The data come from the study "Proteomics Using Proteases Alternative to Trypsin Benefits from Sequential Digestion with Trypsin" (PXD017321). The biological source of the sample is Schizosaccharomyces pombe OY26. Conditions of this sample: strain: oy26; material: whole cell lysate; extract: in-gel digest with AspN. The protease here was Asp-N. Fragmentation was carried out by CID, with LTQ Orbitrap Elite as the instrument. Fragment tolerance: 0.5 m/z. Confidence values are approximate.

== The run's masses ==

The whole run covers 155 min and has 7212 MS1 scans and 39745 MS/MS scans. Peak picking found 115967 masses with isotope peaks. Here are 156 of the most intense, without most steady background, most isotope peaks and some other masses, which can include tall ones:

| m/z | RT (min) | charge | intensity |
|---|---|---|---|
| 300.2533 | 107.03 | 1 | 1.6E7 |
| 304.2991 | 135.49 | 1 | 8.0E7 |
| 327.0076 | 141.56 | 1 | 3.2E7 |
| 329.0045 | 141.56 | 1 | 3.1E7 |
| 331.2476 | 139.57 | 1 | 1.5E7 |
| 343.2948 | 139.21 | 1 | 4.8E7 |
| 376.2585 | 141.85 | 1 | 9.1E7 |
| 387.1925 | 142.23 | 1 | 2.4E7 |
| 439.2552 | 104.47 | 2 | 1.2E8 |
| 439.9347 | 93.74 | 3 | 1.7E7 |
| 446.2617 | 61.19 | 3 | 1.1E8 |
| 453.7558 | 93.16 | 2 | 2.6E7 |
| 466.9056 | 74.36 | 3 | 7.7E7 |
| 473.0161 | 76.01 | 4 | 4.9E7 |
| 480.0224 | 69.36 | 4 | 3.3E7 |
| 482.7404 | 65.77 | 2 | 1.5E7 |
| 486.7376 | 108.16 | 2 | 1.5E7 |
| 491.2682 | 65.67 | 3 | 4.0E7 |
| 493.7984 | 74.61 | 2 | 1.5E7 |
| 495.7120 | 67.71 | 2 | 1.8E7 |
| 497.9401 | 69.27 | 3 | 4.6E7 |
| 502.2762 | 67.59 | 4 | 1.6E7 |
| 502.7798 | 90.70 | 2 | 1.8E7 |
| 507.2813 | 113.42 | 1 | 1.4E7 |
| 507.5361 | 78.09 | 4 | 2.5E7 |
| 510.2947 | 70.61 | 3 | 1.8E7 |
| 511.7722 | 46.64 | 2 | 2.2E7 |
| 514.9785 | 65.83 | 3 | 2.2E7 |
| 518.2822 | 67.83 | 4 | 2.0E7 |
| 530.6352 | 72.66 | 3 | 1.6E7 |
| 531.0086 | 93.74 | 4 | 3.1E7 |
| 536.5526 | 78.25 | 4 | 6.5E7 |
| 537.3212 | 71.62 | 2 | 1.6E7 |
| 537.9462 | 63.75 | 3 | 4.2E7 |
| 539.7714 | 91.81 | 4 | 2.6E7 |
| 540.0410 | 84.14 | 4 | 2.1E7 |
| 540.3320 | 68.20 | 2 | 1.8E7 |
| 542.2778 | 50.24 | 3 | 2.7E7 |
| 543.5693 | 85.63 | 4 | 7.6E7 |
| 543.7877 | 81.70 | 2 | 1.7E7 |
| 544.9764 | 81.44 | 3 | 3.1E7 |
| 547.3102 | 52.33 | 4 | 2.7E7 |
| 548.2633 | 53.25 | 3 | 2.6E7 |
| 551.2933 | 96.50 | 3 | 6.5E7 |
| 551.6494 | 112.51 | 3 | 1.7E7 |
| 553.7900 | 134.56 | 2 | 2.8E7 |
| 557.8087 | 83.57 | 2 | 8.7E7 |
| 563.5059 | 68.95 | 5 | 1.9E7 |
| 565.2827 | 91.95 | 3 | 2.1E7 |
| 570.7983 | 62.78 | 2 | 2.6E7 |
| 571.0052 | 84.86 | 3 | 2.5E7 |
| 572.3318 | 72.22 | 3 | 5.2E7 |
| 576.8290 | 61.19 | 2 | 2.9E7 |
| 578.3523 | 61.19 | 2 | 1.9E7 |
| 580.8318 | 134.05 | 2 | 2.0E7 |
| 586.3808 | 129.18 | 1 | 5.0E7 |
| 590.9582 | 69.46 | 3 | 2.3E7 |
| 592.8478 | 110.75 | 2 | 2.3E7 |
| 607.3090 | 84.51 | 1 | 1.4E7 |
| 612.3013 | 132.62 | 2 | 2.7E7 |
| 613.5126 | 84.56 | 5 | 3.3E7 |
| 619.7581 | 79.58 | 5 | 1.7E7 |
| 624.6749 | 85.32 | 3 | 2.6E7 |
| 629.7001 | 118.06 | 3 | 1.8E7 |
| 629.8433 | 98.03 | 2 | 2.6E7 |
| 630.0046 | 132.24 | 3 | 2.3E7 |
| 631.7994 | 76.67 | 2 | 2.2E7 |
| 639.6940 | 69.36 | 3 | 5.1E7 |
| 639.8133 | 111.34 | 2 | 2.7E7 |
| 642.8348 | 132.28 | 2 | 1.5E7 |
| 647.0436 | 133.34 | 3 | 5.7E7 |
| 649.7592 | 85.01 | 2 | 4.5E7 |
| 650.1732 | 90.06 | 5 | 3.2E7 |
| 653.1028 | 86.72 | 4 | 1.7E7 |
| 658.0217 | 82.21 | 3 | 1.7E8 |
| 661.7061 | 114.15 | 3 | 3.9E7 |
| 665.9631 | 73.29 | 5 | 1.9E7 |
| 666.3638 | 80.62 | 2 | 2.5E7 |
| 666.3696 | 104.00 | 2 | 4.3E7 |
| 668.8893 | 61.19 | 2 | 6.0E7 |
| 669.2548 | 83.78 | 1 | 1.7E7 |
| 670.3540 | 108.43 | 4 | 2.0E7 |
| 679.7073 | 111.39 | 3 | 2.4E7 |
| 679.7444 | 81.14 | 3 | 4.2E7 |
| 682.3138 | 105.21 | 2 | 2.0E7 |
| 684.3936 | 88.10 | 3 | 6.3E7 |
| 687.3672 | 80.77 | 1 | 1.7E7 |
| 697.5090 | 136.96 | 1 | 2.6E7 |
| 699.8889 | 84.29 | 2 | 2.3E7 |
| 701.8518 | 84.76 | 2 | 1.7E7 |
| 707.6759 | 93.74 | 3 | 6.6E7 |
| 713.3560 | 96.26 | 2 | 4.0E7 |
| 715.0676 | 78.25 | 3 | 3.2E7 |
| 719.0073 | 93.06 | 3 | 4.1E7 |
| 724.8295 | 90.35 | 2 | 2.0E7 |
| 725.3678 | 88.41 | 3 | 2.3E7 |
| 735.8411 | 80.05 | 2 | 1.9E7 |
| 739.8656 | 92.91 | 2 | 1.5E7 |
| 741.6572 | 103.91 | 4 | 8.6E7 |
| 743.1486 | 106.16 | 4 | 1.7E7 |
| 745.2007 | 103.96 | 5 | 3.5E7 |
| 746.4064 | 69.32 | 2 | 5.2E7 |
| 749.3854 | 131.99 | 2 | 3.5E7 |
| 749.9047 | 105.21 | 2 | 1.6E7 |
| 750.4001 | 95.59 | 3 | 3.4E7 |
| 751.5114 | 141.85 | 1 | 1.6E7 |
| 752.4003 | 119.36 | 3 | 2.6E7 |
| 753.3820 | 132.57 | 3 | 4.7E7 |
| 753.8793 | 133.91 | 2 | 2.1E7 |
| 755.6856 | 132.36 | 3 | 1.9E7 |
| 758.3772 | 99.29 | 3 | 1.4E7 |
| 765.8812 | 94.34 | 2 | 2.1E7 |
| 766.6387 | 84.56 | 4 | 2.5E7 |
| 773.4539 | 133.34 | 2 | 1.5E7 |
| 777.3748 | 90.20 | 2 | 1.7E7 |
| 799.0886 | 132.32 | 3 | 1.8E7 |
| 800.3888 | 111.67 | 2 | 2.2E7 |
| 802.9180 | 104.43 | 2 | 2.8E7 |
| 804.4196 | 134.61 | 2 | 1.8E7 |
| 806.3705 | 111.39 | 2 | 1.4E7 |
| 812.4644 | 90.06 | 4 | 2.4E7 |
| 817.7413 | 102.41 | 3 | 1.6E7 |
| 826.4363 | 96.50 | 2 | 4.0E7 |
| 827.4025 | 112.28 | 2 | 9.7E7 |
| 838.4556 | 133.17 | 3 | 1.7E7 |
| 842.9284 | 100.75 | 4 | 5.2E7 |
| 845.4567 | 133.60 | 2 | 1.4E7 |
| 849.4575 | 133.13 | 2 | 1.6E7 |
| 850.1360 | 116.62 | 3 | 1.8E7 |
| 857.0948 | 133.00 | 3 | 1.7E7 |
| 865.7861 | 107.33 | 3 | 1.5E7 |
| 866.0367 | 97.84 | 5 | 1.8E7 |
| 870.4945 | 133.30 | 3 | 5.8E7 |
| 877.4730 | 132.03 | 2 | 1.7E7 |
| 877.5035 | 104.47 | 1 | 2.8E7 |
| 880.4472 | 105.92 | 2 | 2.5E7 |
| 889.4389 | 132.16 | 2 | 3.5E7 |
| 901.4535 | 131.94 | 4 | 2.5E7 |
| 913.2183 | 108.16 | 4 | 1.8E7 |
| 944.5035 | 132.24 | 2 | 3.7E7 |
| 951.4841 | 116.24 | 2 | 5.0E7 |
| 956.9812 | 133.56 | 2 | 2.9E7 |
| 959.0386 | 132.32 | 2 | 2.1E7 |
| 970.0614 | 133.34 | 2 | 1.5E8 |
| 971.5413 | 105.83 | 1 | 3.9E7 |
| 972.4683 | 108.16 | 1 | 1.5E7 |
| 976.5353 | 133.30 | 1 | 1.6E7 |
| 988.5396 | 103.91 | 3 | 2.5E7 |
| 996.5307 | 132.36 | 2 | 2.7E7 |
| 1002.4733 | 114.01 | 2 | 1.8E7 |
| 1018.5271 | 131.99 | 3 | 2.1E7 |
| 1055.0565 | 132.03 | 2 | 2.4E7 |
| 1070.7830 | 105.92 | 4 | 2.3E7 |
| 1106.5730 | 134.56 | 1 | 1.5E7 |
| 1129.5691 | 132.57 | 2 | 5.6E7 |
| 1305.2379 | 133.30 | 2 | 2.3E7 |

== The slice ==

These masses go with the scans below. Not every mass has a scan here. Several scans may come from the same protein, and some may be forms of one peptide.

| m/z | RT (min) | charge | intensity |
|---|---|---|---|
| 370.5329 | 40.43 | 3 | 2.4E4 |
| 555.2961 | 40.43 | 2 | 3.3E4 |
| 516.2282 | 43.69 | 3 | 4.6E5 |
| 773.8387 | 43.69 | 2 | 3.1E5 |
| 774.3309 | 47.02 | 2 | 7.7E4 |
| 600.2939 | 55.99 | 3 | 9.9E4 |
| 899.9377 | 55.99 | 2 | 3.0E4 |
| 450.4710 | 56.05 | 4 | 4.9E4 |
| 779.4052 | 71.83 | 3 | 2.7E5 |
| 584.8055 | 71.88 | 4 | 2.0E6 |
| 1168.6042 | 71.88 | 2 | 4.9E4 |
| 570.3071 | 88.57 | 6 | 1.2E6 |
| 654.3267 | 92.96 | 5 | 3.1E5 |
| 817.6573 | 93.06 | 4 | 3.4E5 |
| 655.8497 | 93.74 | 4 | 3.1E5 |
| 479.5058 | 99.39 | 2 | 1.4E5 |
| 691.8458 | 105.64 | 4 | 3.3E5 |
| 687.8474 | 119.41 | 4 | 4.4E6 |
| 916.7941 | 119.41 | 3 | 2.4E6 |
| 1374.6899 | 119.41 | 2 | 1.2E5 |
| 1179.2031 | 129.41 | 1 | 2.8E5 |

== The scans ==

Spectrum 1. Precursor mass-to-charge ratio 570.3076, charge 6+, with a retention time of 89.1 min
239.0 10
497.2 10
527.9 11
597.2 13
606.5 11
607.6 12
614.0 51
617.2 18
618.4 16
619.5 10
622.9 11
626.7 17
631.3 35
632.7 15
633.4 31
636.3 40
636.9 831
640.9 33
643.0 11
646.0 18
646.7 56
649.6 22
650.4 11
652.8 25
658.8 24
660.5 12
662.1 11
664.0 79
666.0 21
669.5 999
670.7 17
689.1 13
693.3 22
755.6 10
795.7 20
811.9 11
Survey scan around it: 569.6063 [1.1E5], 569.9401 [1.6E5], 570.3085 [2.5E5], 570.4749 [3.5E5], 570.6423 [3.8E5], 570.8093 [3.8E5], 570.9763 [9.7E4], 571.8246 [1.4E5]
First choice: DTRAEGGIKAIESYLEKFAKRHKEHIAVYG (confidence 60%); other (confidence 40%)
Peak labels:
y16-H2O+++ 636.9
y11++ 669.5

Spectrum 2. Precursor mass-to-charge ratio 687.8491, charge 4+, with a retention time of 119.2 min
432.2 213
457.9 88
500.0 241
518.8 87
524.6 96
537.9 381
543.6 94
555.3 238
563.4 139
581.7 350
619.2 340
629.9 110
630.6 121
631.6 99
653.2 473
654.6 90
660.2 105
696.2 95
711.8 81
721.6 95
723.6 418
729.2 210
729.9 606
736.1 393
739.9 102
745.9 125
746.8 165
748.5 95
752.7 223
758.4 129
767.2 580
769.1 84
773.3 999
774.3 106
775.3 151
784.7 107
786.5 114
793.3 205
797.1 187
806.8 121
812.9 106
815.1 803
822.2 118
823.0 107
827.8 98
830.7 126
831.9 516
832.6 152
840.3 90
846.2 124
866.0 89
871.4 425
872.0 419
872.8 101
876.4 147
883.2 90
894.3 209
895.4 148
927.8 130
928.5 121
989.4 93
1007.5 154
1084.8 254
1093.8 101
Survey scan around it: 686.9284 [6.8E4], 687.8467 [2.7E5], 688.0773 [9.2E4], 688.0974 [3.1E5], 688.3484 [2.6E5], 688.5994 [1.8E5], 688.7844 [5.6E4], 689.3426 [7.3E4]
First choice: DRRPASSIDPYLVTGIITETMFEH (confidence 99%)
Peak labels:
y3 432.2
b9++ 500.0
y4 563.4
b16+++ 581.7
b17+++ 619.2
b11++ 629.9
b13++ 736.1
y13++ 745.9
b21+++ 773.3
y6-H2O 775.3
b14++ 786.5
y6 793.3
b15++ 815.1
b16++ 871.4
y7-H2O or y15++ 876.4
y7 894.3
y7 M+1 895.4
y8 1007.5
b20++ 1093.8

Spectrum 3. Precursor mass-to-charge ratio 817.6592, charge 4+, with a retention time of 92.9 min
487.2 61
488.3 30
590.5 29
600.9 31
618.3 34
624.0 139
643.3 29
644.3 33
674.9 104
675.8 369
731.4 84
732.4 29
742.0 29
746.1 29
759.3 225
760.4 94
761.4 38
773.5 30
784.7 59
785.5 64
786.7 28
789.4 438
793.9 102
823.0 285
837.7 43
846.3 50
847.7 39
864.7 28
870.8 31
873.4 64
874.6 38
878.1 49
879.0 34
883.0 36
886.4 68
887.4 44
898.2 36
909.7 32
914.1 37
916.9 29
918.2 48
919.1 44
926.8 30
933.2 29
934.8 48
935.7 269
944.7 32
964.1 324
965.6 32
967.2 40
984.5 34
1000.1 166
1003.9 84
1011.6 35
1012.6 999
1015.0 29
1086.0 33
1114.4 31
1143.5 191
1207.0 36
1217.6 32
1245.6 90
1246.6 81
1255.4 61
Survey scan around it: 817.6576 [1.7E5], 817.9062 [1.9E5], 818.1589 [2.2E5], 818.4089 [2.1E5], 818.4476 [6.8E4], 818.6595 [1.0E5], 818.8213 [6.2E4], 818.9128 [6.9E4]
First choice: DRPFGWPKGGFPGPQGPFYC(cam)GVGTGRVFAR (confidence 90%)
Peak labels:
a6 731.4
b6 759.3
b6 M+1 760.4
y7-NH3 789.4
y14++ 793.9
y16++ 886.4
b8 984.5
b11 1245.6
b11 M+1 1246.6

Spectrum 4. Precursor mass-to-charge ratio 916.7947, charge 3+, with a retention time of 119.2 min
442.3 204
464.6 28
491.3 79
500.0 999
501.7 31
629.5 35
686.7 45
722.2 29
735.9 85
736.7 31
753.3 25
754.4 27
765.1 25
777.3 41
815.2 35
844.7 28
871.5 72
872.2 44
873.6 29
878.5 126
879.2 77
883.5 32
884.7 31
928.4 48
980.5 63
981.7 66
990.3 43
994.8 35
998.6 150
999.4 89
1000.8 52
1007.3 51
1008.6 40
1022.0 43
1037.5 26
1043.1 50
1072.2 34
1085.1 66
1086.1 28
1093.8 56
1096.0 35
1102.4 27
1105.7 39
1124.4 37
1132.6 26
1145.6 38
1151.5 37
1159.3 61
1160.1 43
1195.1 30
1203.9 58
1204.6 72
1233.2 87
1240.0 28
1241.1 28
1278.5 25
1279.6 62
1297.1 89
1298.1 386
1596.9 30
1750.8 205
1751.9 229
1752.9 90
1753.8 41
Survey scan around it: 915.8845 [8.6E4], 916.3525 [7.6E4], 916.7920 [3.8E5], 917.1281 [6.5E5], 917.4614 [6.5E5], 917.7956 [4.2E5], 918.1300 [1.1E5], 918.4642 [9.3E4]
Same neutral mass as scan 2, at another charge and at about the same time. The peaks in common include scan 2's b9++, b13++, b16++, b20++ and y8.
First choice: DRRPASSIDPYLVTGIITETMFEH (confidence 99%)
Peak labels:
b8++ 442.3
b9++ 500.0
b13++ 735.9
b7-NH3 753.3
b16++ 871.5
y23+++ 878.5
b8 883.5
b9-H2O 980.5
b9 998.6
b9 M+1 999.4
y8 1007.3
b19++ 1043.1
b20++ 1093.8
y11 1278.5
b23++ 1297.1
y15 1750.8
y15 M+1 1751.9

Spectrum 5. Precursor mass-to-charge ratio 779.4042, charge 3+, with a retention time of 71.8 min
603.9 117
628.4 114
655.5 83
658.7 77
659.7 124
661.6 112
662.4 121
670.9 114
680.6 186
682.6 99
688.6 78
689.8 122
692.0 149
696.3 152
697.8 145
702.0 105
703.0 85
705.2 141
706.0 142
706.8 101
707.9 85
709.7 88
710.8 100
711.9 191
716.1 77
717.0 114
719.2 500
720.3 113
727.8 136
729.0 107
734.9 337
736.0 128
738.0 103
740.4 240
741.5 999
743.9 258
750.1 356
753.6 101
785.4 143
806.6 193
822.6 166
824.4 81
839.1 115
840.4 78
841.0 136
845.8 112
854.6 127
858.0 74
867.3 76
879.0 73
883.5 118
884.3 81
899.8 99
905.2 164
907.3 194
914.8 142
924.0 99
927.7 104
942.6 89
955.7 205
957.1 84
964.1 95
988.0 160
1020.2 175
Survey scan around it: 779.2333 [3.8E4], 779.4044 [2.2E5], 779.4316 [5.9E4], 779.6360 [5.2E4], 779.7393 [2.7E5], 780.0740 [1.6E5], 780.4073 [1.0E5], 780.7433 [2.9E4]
First choice: DLRLTGRHETGSIDKFTYGVA (confidence 90%)
Peak labels:
b12++ 662.4
b13++ 719.2
y20+++ 741.5
b20+++ 750.1
y7 785.4
b15++ 840.4

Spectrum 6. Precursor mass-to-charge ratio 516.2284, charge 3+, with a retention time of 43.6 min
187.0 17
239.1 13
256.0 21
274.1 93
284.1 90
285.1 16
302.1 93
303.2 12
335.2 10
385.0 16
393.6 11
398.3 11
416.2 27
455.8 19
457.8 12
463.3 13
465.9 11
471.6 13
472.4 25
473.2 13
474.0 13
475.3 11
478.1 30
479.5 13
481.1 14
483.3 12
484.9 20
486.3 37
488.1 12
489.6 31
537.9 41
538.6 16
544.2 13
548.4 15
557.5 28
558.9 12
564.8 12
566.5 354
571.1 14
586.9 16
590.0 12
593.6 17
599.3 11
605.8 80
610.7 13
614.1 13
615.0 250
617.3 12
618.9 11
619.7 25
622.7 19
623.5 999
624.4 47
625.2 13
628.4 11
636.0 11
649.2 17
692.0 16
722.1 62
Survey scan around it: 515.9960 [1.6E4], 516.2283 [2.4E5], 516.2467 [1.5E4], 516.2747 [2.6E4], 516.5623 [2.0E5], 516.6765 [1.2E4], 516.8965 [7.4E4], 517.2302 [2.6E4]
First choice: DWNGAGC(cam)HTNVSTK (confidence 99%)
Peak labels:
a2 274.1
b2-H2O 284.1
b2 302.1
y13+++ 478.1
y10++ 537.9
y11++ 566.5
y12++ 623.5

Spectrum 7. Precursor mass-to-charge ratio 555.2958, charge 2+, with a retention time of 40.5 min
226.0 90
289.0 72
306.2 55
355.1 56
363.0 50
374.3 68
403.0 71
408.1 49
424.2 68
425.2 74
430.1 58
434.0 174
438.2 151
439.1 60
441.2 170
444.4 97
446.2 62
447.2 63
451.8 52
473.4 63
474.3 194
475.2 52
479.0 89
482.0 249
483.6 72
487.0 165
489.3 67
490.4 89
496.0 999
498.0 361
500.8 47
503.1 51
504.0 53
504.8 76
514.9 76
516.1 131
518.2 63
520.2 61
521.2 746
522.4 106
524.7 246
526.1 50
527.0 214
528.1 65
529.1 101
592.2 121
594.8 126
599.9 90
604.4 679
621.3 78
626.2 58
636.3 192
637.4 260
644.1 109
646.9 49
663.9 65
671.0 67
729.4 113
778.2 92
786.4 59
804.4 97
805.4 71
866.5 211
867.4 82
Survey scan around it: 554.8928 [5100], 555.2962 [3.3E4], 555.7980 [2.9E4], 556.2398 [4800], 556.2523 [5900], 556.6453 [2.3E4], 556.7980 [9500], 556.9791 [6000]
First choice: DKHRVPAWT (confidence 99%)
Peak labels:
b2-H2O 226.0
y2 306.2
y7++ 434.0
y4 474.3
y4 M+1 475.2
b8++ 496.0
y8++ 498.0
b4-NH3 520.2
b5 636.3
y6 729.4
b7-H2O 786.4
b7 804.4
y7 866.5
y7 M+1 867.4

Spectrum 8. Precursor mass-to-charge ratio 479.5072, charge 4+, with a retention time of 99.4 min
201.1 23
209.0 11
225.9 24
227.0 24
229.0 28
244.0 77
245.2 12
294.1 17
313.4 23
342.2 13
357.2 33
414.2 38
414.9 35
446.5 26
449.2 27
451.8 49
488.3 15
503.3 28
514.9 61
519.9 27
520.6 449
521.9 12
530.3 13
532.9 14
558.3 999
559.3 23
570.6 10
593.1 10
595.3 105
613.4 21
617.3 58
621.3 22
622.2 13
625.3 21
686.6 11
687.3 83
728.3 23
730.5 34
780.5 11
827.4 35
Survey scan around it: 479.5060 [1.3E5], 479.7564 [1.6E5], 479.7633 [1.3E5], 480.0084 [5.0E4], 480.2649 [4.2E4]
First choice: DQLWMSRFLLHRIAE (confidence 95%)
Peak labels:
y2-H2O 201.1
b2 244.0
y5++ 313.4
b3 357.2
y12+++ 520.6
y13+++ 558.3
y10++ 621.3
y5 625.3
y11++ 687.3

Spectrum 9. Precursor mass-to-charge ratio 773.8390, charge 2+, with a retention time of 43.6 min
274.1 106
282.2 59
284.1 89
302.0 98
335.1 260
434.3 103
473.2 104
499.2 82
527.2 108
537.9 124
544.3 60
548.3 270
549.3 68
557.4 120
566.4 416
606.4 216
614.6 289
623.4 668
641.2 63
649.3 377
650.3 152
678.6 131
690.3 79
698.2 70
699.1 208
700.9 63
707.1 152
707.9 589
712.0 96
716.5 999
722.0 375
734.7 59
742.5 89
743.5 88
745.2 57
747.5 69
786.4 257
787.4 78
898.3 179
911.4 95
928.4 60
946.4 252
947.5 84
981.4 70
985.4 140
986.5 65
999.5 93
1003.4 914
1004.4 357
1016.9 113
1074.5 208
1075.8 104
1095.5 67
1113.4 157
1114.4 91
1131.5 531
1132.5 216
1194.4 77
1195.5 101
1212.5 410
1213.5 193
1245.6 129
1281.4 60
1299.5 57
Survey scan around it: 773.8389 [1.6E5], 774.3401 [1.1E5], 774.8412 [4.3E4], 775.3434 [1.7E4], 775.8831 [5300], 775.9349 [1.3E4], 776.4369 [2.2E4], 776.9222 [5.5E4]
Same neutral mass as scan 6, at another charge and at about the same time. Shared peaks include scan 6's b2, y10++, y11++ and y12++.
First choice: DWNGAGC(cam)HTNVSTK (confidence 99%)
Peak labels:
a2 274.1
b2-H2O 284.1
b2 302.0
y3 335.1
y4 434.3
b4 473.2
b5-NH3 527.2
y10++ 537.9
b5 544.3
y5 548.3
y5 M+1 549.3
b10++ or y11-H2O++ 557.4
y11++ 566.4
y12++ 623.4
y6 649.3
y6 M+1 650.3
b13++ 700.9
y13++ 716.5
y7 786.4
y7 M+1 787.4
b8 898.3
y8-H2O 928.4
y8 946.4
y8 M+1 947.5
b9-H2O 981.4
y9-H2O 985.4
y9 1003.4
y9 M+1 1004.4
y10 1074.5
b10-H2O 1095.5
b10 1113.4
b10 M+1 1114.4
y11 1131.5
y11 M+1 1132.5
b11-H2O 1194.4
b11 1212.5
b11 M+1 1213.5
y12 1245.6
b12-H2O 1281.4
b12 1299.5

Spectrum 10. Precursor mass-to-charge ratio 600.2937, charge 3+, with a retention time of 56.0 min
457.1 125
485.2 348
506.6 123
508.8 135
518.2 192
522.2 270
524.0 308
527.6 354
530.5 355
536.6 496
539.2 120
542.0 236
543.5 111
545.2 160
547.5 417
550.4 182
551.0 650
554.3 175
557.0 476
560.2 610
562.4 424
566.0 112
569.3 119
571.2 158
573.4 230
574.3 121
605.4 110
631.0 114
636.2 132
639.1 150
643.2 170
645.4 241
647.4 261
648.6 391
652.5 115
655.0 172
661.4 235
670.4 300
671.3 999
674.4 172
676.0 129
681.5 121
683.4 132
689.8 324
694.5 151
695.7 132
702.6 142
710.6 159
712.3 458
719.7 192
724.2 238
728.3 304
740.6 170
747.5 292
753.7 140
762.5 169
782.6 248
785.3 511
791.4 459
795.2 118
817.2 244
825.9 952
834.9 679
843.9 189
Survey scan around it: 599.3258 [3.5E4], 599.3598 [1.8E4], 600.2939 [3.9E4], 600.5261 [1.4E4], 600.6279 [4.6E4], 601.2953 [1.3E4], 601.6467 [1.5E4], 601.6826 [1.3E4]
First choice: DDNDLRLTGRHETGSI (confidence 99%)
Peak labels:
y6 643.2
b11++ 647.4
y12++ 670.4
b12++ or b6-NH3 712.3
y13++ 728.3
b13++ 762.5
y14++ 785.3
b15++ 834.9

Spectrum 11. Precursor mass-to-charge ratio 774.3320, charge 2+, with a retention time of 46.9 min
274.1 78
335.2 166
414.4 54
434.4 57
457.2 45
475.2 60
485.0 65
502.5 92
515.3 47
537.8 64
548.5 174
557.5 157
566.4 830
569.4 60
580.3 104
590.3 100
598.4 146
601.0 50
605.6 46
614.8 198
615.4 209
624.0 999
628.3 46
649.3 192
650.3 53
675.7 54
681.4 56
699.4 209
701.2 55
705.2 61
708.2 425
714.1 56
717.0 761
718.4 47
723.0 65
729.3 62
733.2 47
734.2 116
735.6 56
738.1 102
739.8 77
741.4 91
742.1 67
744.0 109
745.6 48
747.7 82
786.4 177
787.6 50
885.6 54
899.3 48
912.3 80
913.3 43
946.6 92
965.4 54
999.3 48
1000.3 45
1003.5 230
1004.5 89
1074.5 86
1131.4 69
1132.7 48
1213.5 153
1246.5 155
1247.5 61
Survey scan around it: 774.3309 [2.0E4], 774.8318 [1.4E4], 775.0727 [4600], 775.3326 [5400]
Relative to scan 9, the neutral mass is about 0.99 Da heavier. The peaks in common include scan 9's y6, y7, y8, y9, y10, y10++, y11 and y11++.
First choice: DWN(deam)GAGC(cam)HTNVSTK (confidence 98%)
Peak labels:
a2 274.1
y3 335.2
b4-NH3 457.2
y9++ 502.5
y10++ 537.8
y11++ 566.4
y12-H2O++ 614.8
y12++ 624.0
y6 649.3
y6 M+1 650.3
y13++ 717.0
a7 734.2
y7 786.4
b8 899.3
y8 946.6
y9 1003.5
y9 M+1 1004.5
y10 1074.5
y11 1131.4
b11 1213.5
y12 1246.5
y12 M+1 1247.5

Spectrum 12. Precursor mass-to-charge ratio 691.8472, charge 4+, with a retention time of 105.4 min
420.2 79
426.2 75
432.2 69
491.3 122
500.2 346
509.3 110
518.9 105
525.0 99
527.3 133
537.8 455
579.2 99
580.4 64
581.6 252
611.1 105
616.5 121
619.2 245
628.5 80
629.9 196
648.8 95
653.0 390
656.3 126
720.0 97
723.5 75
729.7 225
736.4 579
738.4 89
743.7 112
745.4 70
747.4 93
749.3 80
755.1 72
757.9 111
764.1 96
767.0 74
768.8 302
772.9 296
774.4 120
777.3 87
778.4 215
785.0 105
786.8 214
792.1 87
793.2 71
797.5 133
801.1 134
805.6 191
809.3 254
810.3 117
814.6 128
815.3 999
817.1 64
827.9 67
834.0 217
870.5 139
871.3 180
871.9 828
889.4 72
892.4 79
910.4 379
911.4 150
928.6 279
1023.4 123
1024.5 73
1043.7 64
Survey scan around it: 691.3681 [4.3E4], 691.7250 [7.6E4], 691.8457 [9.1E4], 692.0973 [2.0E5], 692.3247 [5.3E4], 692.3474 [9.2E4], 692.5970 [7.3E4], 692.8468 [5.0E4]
Relative to scan 2, this peptide measures about 15.99 Da heavier. The peaks in common include that scan's b9++, b11++, b15++ and y3. Moved by the same mass: scan 2's y4 to 579.2, y6 to 809.3, y7 to 910.4, y8 to 1023.4.
First choice: DRRPASSIDPYLVTGIITETM(ox)FEH (confidence 99%)
Peak labels:
y3 432.2
b9++ 500.2
y4 579.2
b11++ 629.9
b18+++ 653.0
y6 809.3
y6 M+1 810.3
b15++ 815.3
b16++ 871.9
y7-H2O 892.4
y7 910.4
y7 M+1 911.4
y8 1023.4
y8 M+1 1024.5

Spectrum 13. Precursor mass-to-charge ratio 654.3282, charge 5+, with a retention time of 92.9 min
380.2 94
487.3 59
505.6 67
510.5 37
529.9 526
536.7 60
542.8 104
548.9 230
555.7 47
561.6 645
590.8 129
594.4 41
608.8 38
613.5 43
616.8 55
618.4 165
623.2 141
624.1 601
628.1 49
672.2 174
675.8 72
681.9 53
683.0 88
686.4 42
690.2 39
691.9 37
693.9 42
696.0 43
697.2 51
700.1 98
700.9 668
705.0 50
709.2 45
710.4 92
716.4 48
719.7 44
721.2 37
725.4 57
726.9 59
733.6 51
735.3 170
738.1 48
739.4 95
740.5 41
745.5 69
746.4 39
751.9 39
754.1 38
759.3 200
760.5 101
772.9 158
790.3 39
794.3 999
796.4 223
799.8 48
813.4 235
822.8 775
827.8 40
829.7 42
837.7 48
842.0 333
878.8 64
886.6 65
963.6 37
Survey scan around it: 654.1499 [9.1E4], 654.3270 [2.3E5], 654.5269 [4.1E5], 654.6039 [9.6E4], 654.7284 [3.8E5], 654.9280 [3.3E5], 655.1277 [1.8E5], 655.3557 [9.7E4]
First choice: DRPFGWPKGGFPGPQGPFYC(cam)GVGTGRVFAR (confidence 90%)
Peak labels:
b6++ 380.2
y15+++ 548.9
b16+++ 561.6
b11++ 623.2
b12++ or y12++ 672.2
b6 759.3
b6 M+1 760.5
y15++ 822.8

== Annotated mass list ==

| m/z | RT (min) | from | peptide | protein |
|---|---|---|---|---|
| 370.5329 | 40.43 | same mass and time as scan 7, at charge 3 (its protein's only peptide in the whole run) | DKHRVPAWT | syj1 (rests on one peptide) |
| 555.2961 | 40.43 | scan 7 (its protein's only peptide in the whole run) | DKHRVPAWT | syj1 (rests on one peptide) |
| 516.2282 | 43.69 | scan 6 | DWNGAGC(cam)HTNVSTK | gln1 |
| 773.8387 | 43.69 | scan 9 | DWNGAGC(cam)HTNVSTK | gln1 |
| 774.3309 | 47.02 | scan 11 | DWN(deam)GAGC(cam)HTNVSTK | gln1 |
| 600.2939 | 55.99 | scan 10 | DDNDLRLTGRHETGSI | gln1 |
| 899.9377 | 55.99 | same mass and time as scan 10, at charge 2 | DDNDLRLTGRHETGSI | gln1 |
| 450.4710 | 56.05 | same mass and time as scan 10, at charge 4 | DDNDLRLTGRHETGSI | gln1 |
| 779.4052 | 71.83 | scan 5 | DLRLTGRHETGSIDKFTYGVA | gln1 |
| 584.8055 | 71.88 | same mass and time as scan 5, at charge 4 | DLRLTGRHETGSIDKFTYGVA | gln1 |
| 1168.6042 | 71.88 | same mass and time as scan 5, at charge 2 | DLRLTGRHETGSIDKFTYGVA | gln1 |
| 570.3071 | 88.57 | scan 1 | DTRAEGGIKAIESYLEKFAKRHKEHIAVYG (uncertain) | gln1, if the peptide is right |
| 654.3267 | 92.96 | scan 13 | DRPFGWPKGGFPGPQGPFYC(cam)GVGTGRVFAR | gln1 |
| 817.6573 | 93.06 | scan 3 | DRPFGWPKGGFPGPQGPFYC(cam)GVGTGRVFAR | gln1 |
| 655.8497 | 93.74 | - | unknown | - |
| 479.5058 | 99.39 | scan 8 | DQLWMSRFLLHRIAE | gln1 |
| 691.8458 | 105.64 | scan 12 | DRRPASSIDPYLVTGIITETM(ox)FEH | gln1 |
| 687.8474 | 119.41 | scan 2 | DRRPASSIDPYLVTGIITETMFEH | gln1 |
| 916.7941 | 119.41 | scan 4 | DRRPASSIDPYLVTGIITETMFEH | gln1 |
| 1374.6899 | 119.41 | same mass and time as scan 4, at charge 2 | DRRPASSIDPYLVTGIITETMFEH | gln1 |
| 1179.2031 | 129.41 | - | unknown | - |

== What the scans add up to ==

- Scans 2, 3, 4, 5, 6, 8, 9, 10, 11, 12 and 13: 6 peptides of Glutamine synthetase (gln1, Q09179). These scans cover residues 145-174, 217-231, 247-260, 291-314 and 336-359 of its 359 residues. Scan 1 may belong here too.